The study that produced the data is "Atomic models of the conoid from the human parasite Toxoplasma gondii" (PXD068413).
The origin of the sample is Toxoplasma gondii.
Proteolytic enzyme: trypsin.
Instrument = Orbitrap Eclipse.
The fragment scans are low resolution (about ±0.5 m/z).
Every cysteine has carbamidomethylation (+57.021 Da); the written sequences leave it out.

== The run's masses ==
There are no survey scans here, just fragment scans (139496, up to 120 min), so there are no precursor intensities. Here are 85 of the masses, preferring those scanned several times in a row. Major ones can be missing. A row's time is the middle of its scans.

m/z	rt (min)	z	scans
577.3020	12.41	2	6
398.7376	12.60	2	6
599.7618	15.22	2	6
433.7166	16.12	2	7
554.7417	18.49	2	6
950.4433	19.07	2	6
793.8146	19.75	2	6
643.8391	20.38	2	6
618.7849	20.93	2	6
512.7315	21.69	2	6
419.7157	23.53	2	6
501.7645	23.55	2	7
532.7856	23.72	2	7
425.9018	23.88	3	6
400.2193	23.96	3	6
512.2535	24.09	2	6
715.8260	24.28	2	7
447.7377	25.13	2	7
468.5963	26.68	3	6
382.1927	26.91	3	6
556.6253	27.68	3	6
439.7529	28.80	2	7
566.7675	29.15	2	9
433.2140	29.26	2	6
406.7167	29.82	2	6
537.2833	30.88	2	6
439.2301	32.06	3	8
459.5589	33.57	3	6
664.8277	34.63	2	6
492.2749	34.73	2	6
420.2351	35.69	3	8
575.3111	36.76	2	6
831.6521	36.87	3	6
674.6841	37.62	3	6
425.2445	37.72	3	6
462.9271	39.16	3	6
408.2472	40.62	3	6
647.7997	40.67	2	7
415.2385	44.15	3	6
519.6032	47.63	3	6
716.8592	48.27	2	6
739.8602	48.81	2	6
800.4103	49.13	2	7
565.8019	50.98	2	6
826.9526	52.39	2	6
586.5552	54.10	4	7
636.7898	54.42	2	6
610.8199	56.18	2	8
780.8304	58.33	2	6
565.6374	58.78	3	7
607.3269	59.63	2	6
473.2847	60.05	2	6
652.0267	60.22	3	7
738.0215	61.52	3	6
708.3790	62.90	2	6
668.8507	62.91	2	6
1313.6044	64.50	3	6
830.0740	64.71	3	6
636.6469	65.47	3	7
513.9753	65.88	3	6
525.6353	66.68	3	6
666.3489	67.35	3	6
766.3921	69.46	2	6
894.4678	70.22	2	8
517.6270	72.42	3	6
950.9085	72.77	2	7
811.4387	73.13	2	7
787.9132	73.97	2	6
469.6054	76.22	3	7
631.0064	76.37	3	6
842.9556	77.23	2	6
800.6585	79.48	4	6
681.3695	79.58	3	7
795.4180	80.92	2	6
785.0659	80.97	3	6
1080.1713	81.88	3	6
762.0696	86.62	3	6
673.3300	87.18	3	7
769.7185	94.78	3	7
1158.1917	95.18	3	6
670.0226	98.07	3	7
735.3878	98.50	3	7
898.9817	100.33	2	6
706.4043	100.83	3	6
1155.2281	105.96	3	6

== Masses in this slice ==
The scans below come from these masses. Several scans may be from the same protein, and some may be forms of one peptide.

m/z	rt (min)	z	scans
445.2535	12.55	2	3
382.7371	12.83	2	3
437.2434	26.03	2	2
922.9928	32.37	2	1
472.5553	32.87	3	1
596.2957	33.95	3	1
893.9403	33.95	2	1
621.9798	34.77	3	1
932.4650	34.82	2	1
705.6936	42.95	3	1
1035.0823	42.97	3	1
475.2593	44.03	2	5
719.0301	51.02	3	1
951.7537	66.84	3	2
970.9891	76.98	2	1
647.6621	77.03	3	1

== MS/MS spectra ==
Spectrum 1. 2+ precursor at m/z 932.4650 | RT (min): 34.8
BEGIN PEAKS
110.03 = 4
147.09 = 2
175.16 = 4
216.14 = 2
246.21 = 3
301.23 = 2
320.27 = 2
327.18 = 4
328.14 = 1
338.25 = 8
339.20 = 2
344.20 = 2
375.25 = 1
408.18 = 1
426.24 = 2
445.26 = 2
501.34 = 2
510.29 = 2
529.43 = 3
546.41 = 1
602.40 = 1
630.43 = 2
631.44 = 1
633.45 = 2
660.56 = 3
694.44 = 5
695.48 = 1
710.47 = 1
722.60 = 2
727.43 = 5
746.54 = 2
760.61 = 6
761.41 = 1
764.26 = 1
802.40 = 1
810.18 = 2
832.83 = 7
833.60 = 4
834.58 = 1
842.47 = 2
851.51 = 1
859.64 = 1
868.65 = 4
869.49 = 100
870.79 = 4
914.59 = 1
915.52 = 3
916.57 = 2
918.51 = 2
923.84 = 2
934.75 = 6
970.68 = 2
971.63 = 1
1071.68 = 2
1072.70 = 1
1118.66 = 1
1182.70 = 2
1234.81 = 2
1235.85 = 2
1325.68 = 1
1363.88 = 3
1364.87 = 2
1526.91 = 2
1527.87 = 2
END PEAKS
Best match: SLHYEYTHSLSSGGVVK
Estimated confidence: 0.99
Next best: none found
Source protein: Transmembrane protein (TGME49_289360, S8EWW9)
Interpreted peaks:
* 246.21 = y2
* 546.41 = y6
* 633.45 = y7
* 970.68 = y10
* 1363.88 = y13
* 1526.91 = y14
* 338.25 = b3
* 501.34 = b4
* 630.43 = b5
* 760.61 = b14++
* 529.43 = y6-NH3
* 320.27 = b3-H2O
* 110.03 = immonium H
* 631.44 = b5 isotope
* 971.63 = y10 isotope
* 1364.87 = y13 isotope
* 1527.87 = y14 isotope

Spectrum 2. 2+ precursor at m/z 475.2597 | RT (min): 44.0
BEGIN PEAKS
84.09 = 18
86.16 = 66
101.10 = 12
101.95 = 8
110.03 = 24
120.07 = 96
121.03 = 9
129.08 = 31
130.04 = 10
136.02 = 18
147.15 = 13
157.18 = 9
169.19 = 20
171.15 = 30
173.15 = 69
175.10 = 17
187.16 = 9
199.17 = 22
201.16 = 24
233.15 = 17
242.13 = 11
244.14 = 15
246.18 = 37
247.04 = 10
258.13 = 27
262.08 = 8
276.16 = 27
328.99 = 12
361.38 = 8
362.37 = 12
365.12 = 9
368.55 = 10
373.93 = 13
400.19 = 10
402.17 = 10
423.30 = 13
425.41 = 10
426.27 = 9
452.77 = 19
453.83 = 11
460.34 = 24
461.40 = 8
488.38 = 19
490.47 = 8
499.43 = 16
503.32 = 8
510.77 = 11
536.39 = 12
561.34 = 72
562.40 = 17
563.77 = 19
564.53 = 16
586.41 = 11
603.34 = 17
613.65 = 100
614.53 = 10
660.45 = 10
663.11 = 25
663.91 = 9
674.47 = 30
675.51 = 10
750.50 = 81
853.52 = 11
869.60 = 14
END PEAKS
Best match: AGFLTVDAR
Estimated confidence: 0.99
Next best: none found
Source protein: Ribosomal protein RPS9 (RPS9, S8G8Q9)
Interpreted peaks:
* 175.10 = y1
* 246.18 = y2
* 460.34 = y4
* 561.34 = y5
* 674.47 = y6
* 129.08 = b2
* 276.16 = b3
* 157.18 = y1-H2O
* 258.13 = b3-H2O
* 101.10 = a2
* 86.16 = immonium L/I
* 120.07 = immonium F
* 461.40 = y4 isotope
* 562.40 = y5 isotope
* 675.51 = y6 isotope

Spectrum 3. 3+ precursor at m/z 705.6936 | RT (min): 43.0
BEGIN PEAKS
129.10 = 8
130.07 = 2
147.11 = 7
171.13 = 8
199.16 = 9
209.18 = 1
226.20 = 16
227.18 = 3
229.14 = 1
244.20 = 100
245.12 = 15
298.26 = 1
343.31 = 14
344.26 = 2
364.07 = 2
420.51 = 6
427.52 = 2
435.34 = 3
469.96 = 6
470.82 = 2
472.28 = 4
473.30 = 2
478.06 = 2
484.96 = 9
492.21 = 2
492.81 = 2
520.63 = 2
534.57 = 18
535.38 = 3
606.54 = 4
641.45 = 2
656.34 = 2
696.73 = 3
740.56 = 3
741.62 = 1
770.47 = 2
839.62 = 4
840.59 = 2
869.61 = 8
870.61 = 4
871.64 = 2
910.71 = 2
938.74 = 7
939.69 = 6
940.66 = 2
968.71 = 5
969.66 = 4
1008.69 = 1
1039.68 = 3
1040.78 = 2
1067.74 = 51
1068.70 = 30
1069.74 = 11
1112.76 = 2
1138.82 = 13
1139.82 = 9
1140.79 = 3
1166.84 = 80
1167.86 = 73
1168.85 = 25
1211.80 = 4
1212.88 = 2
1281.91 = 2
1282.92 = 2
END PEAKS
Best match: unassigned

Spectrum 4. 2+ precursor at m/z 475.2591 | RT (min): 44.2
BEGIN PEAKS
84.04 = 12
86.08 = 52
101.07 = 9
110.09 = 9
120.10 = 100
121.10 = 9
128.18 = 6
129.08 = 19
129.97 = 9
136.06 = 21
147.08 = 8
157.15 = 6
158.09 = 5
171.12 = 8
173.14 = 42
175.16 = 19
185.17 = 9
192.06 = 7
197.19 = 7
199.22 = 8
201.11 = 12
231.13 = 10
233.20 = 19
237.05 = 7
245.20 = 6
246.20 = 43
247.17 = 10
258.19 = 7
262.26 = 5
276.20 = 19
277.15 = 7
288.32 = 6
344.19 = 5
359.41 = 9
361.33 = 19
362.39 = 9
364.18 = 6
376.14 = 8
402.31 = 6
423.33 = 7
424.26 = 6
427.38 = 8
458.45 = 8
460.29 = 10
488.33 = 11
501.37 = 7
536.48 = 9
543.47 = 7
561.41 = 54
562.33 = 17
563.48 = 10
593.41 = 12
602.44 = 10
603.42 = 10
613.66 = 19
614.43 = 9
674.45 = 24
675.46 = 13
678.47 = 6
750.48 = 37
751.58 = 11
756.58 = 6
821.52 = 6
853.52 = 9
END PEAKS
Same precursor as scan 2 and at about the same time. Shared peaks include that scan's b2, b3, y1, y2, y4, y5 and y6.
Best match: AGFLTVDAR
Estimated confidence: 0.98
Next best: none found
Source protein: Ribosomal protein RPS9 (RPS9, S8G8Q9)
Interpreted peaks:
* 175.16 = y1
* 246.20 = y2
* 361.33 = y3
* 460.29 = y4
* 561.41 = y5
* 674.45 = y6
* 821.52 = y7
* 129.08 = b2
* 276.20 = b3
* 157.15 = y1-H2O
* 344.19 = y3-NH3
* 543.47 = y5-H2O
* 402.31 = y7-H2O++
* 258.19 = b3-H2O
* 101.07 = a2
* 86.08 = immonium L/I
* 120.10 = immonium F
* 562.33 = y5 isotope
* 675.46 = y6 isotope

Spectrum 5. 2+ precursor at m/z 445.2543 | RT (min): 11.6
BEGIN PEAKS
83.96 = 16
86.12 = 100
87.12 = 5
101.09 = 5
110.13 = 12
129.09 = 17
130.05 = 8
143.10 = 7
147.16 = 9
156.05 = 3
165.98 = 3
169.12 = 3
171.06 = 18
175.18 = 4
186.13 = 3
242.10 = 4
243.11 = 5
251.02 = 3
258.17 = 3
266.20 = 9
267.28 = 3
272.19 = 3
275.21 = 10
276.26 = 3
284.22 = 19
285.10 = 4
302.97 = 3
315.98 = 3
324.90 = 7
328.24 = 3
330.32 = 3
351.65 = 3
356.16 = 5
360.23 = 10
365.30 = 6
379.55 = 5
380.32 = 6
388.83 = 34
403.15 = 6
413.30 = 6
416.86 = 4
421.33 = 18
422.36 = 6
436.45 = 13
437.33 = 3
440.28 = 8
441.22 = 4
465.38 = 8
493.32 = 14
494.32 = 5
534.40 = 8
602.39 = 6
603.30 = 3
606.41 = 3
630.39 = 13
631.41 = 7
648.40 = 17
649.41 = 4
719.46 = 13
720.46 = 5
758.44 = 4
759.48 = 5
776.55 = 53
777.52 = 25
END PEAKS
Best match: IGANIHHK
Estimated confidence: 0.99
Next best: none found
Source protein: Transmembrane protein (TGME49_289360, S8EWW9)
Interpreted peaks:
* 147.16 = y1
* 284.22 = y2
* 421.33 = y3
* 534.40 = y4
* 648.40 = y5
* 719.46 = y6
* 360.23 = y6++
* 776.55 = y7
* 388.83 = y7++
* 171.06 = b2
* 356.16 = b4
* 606.41 = b6
* 129.09 = y1-H2O
* 266.20 = y2-H2O
* 630.39 = y5-H2O
* 758.44 = y7-H2O
* 759.48 = y7-NH3
* 143.10 = a2
* 328.24 = a4
* 436.45 = prec-H2O++
* 110.13 = immonium H
* 422.36 = y3 isotope
* 649.41 = y5 isotope
* 720.46 = y6 isotope
* 777.52 = y7 isotope

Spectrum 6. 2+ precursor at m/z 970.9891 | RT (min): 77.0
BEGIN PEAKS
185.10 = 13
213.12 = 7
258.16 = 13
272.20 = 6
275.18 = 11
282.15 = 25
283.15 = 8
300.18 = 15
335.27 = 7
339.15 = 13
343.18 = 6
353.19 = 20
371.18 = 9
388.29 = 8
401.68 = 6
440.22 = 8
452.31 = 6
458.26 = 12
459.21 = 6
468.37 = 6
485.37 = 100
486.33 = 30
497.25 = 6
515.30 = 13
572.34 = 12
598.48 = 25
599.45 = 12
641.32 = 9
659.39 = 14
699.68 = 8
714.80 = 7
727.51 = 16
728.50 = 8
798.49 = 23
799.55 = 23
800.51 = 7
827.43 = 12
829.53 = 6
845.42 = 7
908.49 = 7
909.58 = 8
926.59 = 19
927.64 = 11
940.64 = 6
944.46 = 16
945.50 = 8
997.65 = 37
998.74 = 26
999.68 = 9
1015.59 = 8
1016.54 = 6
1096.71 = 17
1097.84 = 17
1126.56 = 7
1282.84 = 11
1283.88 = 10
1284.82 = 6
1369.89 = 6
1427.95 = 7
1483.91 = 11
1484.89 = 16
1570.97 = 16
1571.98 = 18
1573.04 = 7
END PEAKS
Best match: DPSASGGSWVAQAELPLQK
Estimated confidence: 0.99
Next best: none found
Source protein: Transmembrane protein (TGME49_289360, S8EWW9)
Interpreted peaks:
* 275.18 = y2
* 388.29 = y3
* 485.37 = y4
* 598.48 = y5
* 727.51 = y6
* 798.49 = y7
* 926.59 = y8
* 997.65 = y9
* 1096.71 = y10
* 1282.84 = y11
* 1369.89 = y12
* 1483.91 = y14
* 1570.97 = y15
* 213.12 = b2
* 300.18 = b3
* 371.18 = b4
* 458.26 = b5
* 515.30 = b6
* 572.34 = b7
* 659.39 = b8
* 845.42 = b9
* 944.46 = b10
* 1015.59 = b11
* 258.16 = y2-NH3
* 468.37 = y4-NH3
* 908.49 = y8-H2O
* 909.58 = y8-NH3
* 282.15 = b3-H2O
* 353.19 = b4-H2O
* 440.22 = b5-H2O
* 497.25 = b6-H2O
* 641.32 = b8-H2O
* 827.43 = b9-H2O
* 1126.56 = b12-NH3
* 185.10 = a2
* 272.20 = a3
* 343.18 = a4
* 486.33 = y4 isotope
* 599.45 = y5 isotope
* 728.50 = y6 isotope
* 927.64 = y8 isotope
* 945.50 = b10 isotope
* 998.74 = y9 isotope
* 1016.54 = b11 isotope
* 1283.88 = y11 isotope
* 1571.98 = y15 isotope

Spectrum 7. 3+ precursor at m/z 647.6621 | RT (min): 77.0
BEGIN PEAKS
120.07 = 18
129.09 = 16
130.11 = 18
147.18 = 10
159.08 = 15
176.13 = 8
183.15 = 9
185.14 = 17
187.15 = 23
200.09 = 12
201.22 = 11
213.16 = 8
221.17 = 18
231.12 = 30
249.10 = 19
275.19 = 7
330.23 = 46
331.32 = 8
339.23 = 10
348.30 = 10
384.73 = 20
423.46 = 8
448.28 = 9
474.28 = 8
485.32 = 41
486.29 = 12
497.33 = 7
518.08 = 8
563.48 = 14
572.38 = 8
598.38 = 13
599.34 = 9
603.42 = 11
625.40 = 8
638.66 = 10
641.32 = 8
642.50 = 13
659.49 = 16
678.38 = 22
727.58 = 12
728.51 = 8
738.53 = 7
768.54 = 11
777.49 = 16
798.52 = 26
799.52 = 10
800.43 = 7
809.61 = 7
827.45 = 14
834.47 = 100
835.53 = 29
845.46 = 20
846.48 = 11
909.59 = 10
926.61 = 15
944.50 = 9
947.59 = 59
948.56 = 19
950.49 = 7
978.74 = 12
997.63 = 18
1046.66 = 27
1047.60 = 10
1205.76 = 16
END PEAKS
Same neutral mass as scan 6, in a different charge state and at about the same time. Shared peaks include scan 6's b10, y2, y4, y5, y6, y7, y8 and y9.
Best match: DPSASGGSWVAQAELPLQK
Estimated confidence: 0.99
Next best: none found
Source protein: Transmembrane protein (TGME49_289360, S8EWW9)
Interpreted peaks:
* 147.18 = y1
* 275.19 = y2
* 485.32 = y4
* 598.38 = y5
* 727.58 = y6
* 798.52 = y7
* 926.61 = y8
* 997.63 = y9
* 213.16 = b2
* 330.23 = b8++
* 845.46 = b9
* 423.46 = b9++
* 944.50 = b10
* 130.11 = y1-NH3
* 909.59 = y8-NH3
* 497.33 = b6-H2O
* 641.32 = b8-H2O
* 563.48 = b12-H2O++
* 768.54 = b16-H2O++
* 185.14 = a2
* 572.38 = b7 or b12++
* 159.08 = immonium W
* 486.29 = y4 isotope
* 799.52 = y7 isotope
* 846.48 = b9 isotope

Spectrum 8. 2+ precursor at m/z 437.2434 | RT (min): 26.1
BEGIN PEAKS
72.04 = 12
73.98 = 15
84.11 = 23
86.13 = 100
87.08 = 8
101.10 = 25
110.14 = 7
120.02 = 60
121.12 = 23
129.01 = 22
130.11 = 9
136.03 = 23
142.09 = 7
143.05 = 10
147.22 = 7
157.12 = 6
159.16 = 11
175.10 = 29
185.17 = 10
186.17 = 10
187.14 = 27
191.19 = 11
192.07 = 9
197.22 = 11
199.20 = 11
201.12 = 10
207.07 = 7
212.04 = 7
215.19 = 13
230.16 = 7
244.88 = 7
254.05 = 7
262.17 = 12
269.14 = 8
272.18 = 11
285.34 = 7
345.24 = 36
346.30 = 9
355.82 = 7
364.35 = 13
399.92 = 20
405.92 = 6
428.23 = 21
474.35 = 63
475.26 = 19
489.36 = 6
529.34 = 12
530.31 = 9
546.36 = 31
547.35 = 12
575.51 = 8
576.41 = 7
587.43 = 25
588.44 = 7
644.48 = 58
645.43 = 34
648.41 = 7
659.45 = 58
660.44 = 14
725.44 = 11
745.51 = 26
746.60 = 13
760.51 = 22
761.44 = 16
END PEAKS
Best match: GATGLEGLR
Estimated confidence: 0.99
Next best: none found
Source protein: Transmembrane protein (TGME49_289360, S8EWW9)
Interpreted peaks:
* 175.10 = y1
* 345.24 = y3
* 474.35 = y4
* 587.43 = y5
* 644.48 = y6
* 745.51 = y7
* 129.01 = b2
* 230.16 = b3
* 529.34 = b6
* 157.12 = y1-H2O
* 212.04 = b3-H2O
* 269.14 = b4-H2O
* 101.10 = a2
* 428.23 = prec-H2O++
* 86.13 = immonium L/I
* 475.26 = y4 isotope
* 588.44 = y5 isotope
* 746.60 = y7 isotope

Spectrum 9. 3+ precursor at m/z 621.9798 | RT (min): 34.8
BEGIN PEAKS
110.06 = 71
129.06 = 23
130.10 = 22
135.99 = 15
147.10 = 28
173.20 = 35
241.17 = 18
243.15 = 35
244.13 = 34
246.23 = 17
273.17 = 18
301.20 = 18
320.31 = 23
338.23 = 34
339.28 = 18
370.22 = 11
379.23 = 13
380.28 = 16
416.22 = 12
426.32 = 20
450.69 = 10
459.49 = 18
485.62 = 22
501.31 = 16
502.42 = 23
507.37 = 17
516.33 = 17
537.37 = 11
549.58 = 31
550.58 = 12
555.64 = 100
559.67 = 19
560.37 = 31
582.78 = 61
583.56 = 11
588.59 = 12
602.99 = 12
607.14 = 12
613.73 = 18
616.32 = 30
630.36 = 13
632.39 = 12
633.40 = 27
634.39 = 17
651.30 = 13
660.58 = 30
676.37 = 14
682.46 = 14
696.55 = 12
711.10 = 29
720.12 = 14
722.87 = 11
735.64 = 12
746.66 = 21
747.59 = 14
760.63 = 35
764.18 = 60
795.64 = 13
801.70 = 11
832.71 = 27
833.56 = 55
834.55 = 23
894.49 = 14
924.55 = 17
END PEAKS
The same neutral mass as scan 1, at another charge and at about the same time. Recurring here: scan 1's b3, b4, b5, b14++, y2 and y7.
Best match: SLHYEYTHSLSSGGVVK
Estimated confidence: 0.99
Next best: none found
Source protein: Transmembrane protein (TGME49_289360, S8EWW9)
Interpreted peaks:
* 147.10 = y1
* 246.23 = y2
* 633.40 = y7
* 833.56 = y9
* 682.46 = y13++
* 764.18 = y14++
* 832.71 = y15++
* 555.64 = y15+++
* 338.23 = b3
* 501.31 = b4
* 630.36 = b5
* 894.49 = b7
* 516.33 = b8++
* 760.63 = b14++
* 722.87 = b13-H2O++
* 173.20 = a2
* 507.37 = b8-H2O++ or b14+++
* 110.06 = immonium H
* 135.99 = immonium Y
* 834.55 = y9 isotope

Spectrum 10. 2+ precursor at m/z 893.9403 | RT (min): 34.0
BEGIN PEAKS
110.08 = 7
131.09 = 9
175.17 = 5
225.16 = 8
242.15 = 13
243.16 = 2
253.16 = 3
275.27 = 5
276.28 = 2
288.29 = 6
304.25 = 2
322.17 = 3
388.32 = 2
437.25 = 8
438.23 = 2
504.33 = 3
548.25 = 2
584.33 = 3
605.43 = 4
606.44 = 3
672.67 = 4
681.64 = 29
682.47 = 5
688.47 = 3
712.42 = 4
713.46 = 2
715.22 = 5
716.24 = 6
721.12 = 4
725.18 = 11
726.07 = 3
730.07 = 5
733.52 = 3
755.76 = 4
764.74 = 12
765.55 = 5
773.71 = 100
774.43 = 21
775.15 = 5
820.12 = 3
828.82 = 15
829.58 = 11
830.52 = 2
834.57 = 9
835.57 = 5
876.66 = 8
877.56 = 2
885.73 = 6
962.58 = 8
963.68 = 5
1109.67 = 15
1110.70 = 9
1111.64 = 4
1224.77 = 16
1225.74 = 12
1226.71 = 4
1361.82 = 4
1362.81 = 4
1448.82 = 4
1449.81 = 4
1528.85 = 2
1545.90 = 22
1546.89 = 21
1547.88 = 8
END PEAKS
Best match: IQPSHDFQTQTSELR
Estimated confidence: 0.99
Next best: none found
Source protein: Transmembrane protein (TGME49_289360, S8EWW9)
Interpreted peaks:
* 175.17 = y1
* 288.29 = y2
* 504.33 = y4
* 605.43 = y5
* 733.52 = y6
* 834.57 = y7
* 962.58 = y8
* 1109.67 = y9
* 1224.77 = y10
* 1361.82 = y11
* 681.64 = y11++
* 1448.82 = y12
* 725.18 = y12++
* 1545.90 = y13
* 773.71 = y13++
* 242.15 = b2
* 1528.85 = y13-NH3
* 764.74 = y13-H2O++
* 225.16 = b2-NH3
* 322.17 = b3-NH3
* 110.08 = immonium H
* 835.57 = y7 isotope
* 963.68 = y8 isotope
* 1110.70 = y9 isotope
* 1225.74 = y10 isotope
* 1362.81 = y11 isotope
* 1449.81 = y12 isotope
* 1546.89 = y13 isotope

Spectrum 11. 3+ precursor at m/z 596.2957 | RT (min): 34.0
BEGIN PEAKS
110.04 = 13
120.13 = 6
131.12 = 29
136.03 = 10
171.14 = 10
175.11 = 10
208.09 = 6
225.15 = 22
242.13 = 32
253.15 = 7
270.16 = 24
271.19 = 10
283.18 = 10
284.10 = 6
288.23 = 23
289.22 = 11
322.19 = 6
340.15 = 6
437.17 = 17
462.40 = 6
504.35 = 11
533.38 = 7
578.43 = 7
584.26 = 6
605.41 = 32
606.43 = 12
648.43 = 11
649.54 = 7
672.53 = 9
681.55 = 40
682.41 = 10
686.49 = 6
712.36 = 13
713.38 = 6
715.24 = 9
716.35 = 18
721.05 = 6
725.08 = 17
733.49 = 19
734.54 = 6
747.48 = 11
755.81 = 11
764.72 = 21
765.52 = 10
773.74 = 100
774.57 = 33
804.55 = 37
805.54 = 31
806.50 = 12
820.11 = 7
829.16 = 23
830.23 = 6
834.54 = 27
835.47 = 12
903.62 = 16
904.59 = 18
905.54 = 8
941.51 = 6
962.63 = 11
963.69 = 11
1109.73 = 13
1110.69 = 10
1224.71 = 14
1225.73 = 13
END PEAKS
Same neutral mass as scan 10, in a different charge state and at about the same time. The peaks in common include scan 10's y6, y7, y8, y9, y10, y11++, y12++ and y13++.
Best match: IQPSHDFQTQTSELR
Estimated confidence: 0.99
Next best: none found
Source protein: Transmembrane protein (TGME49_289360, S8EWW9)
Interpreted peaks:
* 175.11 = y1
* 288.23 = y2
* 504.35 = y4
* 605.41 = y5
* 733.49 = y6
* 834.54 = y7
* 962.63 = y8
* 1109.73 = y9
* 1224.71 = y10
* 681.55 = y11++
* 725.08 = y12++
* 773.74 = y13++
* 242.13 = b2
* 672.53 = y11-H2O++
* 225.15 = b2-NH3
* 322.19 = b3-NH3
* 110.04 = immonium H
* 120.13 = immonium F
* 606.43 = y5 isotope
* 734.54 = y6 isotope
* 835.47 = y7 isotope
* 1110.69 = y9 isotope
* 1225.73 = y10 isotope

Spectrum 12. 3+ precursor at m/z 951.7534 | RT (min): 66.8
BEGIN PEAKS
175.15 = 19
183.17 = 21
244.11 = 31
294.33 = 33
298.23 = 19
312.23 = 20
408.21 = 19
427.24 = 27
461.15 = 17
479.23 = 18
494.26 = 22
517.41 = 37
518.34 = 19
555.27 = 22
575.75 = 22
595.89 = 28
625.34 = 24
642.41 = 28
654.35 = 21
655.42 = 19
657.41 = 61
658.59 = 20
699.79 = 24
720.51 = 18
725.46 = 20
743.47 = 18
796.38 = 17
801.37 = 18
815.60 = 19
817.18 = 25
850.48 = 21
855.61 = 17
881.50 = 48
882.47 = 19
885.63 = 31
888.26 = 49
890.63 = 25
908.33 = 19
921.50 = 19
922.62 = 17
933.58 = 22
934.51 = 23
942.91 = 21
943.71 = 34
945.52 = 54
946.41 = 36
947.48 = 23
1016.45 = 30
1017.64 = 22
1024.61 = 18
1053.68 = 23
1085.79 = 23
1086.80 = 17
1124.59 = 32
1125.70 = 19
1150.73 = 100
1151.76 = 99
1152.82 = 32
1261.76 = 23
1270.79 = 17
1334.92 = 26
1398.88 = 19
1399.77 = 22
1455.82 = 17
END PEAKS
Best match: none found

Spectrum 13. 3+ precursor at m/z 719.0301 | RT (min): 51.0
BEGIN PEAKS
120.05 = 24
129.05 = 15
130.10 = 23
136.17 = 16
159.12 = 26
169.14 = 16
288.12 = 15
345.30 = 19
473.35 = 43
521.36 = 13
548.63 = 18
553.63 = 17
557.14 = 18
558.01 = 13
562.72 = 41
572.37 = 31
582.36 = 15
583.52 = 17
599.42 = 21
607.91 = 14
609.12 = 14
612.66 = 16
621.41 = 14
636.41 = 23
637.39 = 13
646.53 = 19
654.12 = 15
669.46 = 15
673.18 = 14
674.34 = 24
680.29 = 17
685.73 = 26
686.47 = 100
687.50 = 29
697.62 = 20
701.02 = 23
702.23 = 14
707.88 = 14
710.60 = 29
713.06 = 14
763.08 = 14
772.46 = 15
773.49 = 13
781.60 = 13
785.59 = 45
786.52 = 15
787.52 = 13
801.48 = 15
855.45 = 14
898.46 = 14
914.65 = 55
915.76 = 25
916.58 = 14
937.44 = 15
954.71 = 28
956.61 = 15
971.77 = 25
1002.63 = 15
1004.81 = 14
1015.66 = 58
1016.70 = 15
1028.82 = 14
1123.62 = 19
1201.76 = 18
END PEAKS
Best match: VPQEKDEQWTEVNVQVAR
Estimated confidence: 0.99
Next best: none found
Source protein: Transmembrane protein (TGME49_289360, S8EWW9)
Interpreted peaks:
* 345.30 = y3
* 473.35 = y4
* 572.37 = y5
* 686.47 = y6
* 785.59 = y7
* 914.65 = y8
* 1015.66 = y9
* 1201.76 = y10
* 1028.82 = y17++
* 582.36 = b5
* 621.41 = b10++
* 169.14 = a2
* 669.46 = y6-NH3 or a6
* 159.12 = immonium W
* 687.50 = y6 isotope
* 786.52 = y7 isotope
* 915.76 = y8 isotope
* 1016.70 = y9 isotope

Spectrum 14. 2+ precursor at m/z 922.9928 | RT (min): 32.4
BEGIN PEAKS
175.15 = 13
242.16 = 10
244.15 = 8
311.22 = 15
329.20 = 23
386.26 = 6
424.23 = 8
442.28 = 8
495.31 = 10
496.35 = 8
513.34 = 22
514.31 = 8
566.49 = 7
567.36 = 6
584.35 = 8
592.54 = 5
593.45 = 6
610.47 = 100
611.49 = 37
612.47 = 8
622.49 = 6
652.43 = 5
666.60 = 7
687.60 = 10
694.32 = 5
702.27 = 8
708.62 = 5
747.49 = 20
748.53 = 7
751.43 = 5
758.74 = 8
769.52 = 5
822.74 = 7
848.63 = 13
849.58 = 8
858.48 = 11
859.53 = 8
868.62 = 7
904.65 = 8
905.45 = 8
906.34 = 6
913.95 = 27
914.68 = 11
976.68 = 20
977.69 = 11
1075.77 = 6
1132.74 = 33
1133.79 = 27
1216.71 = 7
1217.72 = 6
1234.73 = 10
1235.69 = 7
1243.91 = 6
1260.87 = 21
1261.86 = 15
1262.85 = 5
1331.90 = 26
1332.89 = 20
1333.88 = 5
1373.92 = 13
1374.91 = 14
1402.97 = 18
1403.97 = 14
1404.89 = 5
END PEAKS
Best match: no reliable match

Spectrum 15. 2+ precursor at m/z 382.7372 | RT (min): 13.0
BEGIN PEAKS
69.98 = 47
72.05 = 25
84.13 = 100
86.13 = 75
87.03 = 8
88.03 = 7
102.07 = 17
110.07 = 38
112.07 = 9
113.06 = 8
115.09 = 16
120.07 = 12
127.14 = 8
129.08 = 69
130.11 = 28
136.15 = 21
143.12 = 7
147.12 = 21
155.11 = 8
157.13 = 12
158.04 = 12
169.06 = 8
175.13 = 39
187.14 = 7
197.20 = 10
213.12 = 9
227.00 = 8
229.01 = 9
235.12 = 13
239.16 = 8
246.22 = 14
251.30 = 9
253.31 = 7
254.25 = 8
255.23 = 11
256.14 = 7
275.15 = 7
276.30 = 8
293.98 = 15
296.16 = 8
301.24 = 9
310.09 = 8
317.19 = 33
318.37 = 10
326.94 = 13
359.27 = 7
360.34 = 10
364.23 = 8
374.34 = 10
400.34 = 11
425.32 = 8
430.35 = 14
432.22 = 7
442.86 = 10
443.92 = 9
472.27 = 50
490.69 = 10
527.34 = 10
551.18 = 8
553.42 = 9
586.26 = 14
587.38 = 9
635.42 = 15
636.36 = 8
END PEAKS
Best match: unassigned

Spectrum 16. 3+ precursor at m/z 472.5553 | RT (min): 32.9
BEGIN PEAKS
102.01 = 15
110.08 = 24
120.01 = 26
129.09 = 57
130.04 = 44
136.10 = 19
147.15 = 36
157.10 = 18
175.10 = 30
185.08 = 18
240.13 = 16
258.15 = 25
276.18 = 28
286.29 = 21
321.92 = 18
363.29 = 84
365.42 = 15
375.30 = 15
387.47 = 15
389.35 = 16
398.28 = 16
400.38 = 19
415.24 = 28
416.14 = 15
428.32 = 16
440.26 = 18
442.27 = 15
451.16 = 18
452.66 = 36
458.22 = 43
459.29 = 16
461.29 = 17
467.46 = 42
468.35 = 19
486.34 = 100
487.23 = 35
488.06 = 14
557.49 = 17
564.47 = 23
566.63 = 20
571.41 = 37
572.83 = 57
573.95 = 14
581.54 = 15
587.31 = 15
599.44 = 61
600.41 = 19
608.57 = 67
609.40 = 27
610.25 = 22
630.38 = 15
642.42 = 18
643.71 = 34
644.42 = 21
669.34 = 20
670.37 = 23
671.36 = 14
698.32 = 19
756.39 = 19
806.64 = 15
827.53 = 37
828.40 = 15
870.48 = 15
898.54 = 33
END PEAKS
Best match: none found

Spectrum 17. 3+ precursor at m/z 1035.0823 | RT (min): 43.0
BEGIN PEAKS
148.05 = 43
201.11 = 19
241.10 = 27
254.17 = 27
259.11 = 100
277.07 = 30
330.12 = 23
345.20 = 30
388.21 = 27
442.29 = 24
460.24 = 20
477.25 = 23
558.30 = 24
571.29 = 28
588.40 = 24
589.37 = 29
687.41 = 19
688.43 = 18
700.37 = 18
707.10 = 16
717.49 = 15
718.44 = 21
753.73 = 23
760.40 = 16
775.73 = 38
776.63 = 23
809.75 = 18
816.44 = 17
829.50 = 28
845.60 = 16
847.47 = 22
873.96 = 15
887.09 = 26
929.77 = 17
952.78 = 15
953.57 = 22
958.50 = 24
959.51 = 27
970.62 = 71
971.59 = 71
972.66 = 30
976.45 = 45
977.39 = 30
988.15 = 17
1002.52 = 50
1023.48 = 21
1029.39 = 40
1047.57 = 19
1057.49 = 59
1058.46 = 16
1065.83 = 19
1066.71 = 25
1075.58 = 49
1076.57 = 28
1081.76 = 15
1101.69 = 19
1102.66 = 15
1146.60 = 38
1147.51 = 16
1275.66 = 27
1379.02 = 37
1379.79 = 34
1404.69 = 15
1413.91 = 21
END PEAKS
Best match: unknown

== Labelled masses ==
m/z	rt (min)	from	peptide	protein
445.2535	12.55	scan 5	IGANIHHK	Transmembrane protein (S8EWW9)
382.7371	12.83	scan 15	unknown	-
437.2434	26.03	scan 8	GATGLEGLR	Transmembrane protein (S8EWW9)
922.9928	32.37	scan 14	unknown	-
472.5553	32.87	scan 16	unknown	-
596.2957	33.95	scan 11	IQPSHDFQTQTSELR	Transmembrane protein (S8EWW9)
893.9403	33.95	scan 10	IQPSHDFQTQTSELR	Transmembrane protein (S8EWW9)
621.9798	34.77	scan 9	SLHYEYTHSLSSGGVVK	Transmembrane protein (S8EWW9)
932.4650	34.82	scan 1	SLHYEYTHSLSSGGVVK	Transmembrane protein (S8EWW9)
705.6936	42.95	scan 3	unknown	-
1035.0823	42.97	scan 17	unknown	-
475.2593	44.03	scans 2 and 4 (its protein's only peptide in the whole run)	AGFLTVDAR	RPS9 (rests on one peptide)
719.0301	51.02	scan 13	VPQEKDEQWTEVNVQVAR	Transmembrane protein (S8EWW9)
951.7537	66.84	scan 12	unknown	-
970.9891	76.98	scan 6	DPSASGGSWVAQAELPLQK	Transmembrane protein (S8EWW9)
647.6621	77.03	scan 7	DPSASGGSWVAQAELPLQK	Transmembrane protein (S8EWW9)

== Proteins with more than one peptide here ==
- Scans 1, 5, 6, 7, 8, 9, 10, 11 and 13: 6 peptides of Transmembrane protein (TGME49_289360, S8EWW9). These scans cover residues 69-85, 214-228, 234-251, 285-301 and 316-334 of its 351 residues.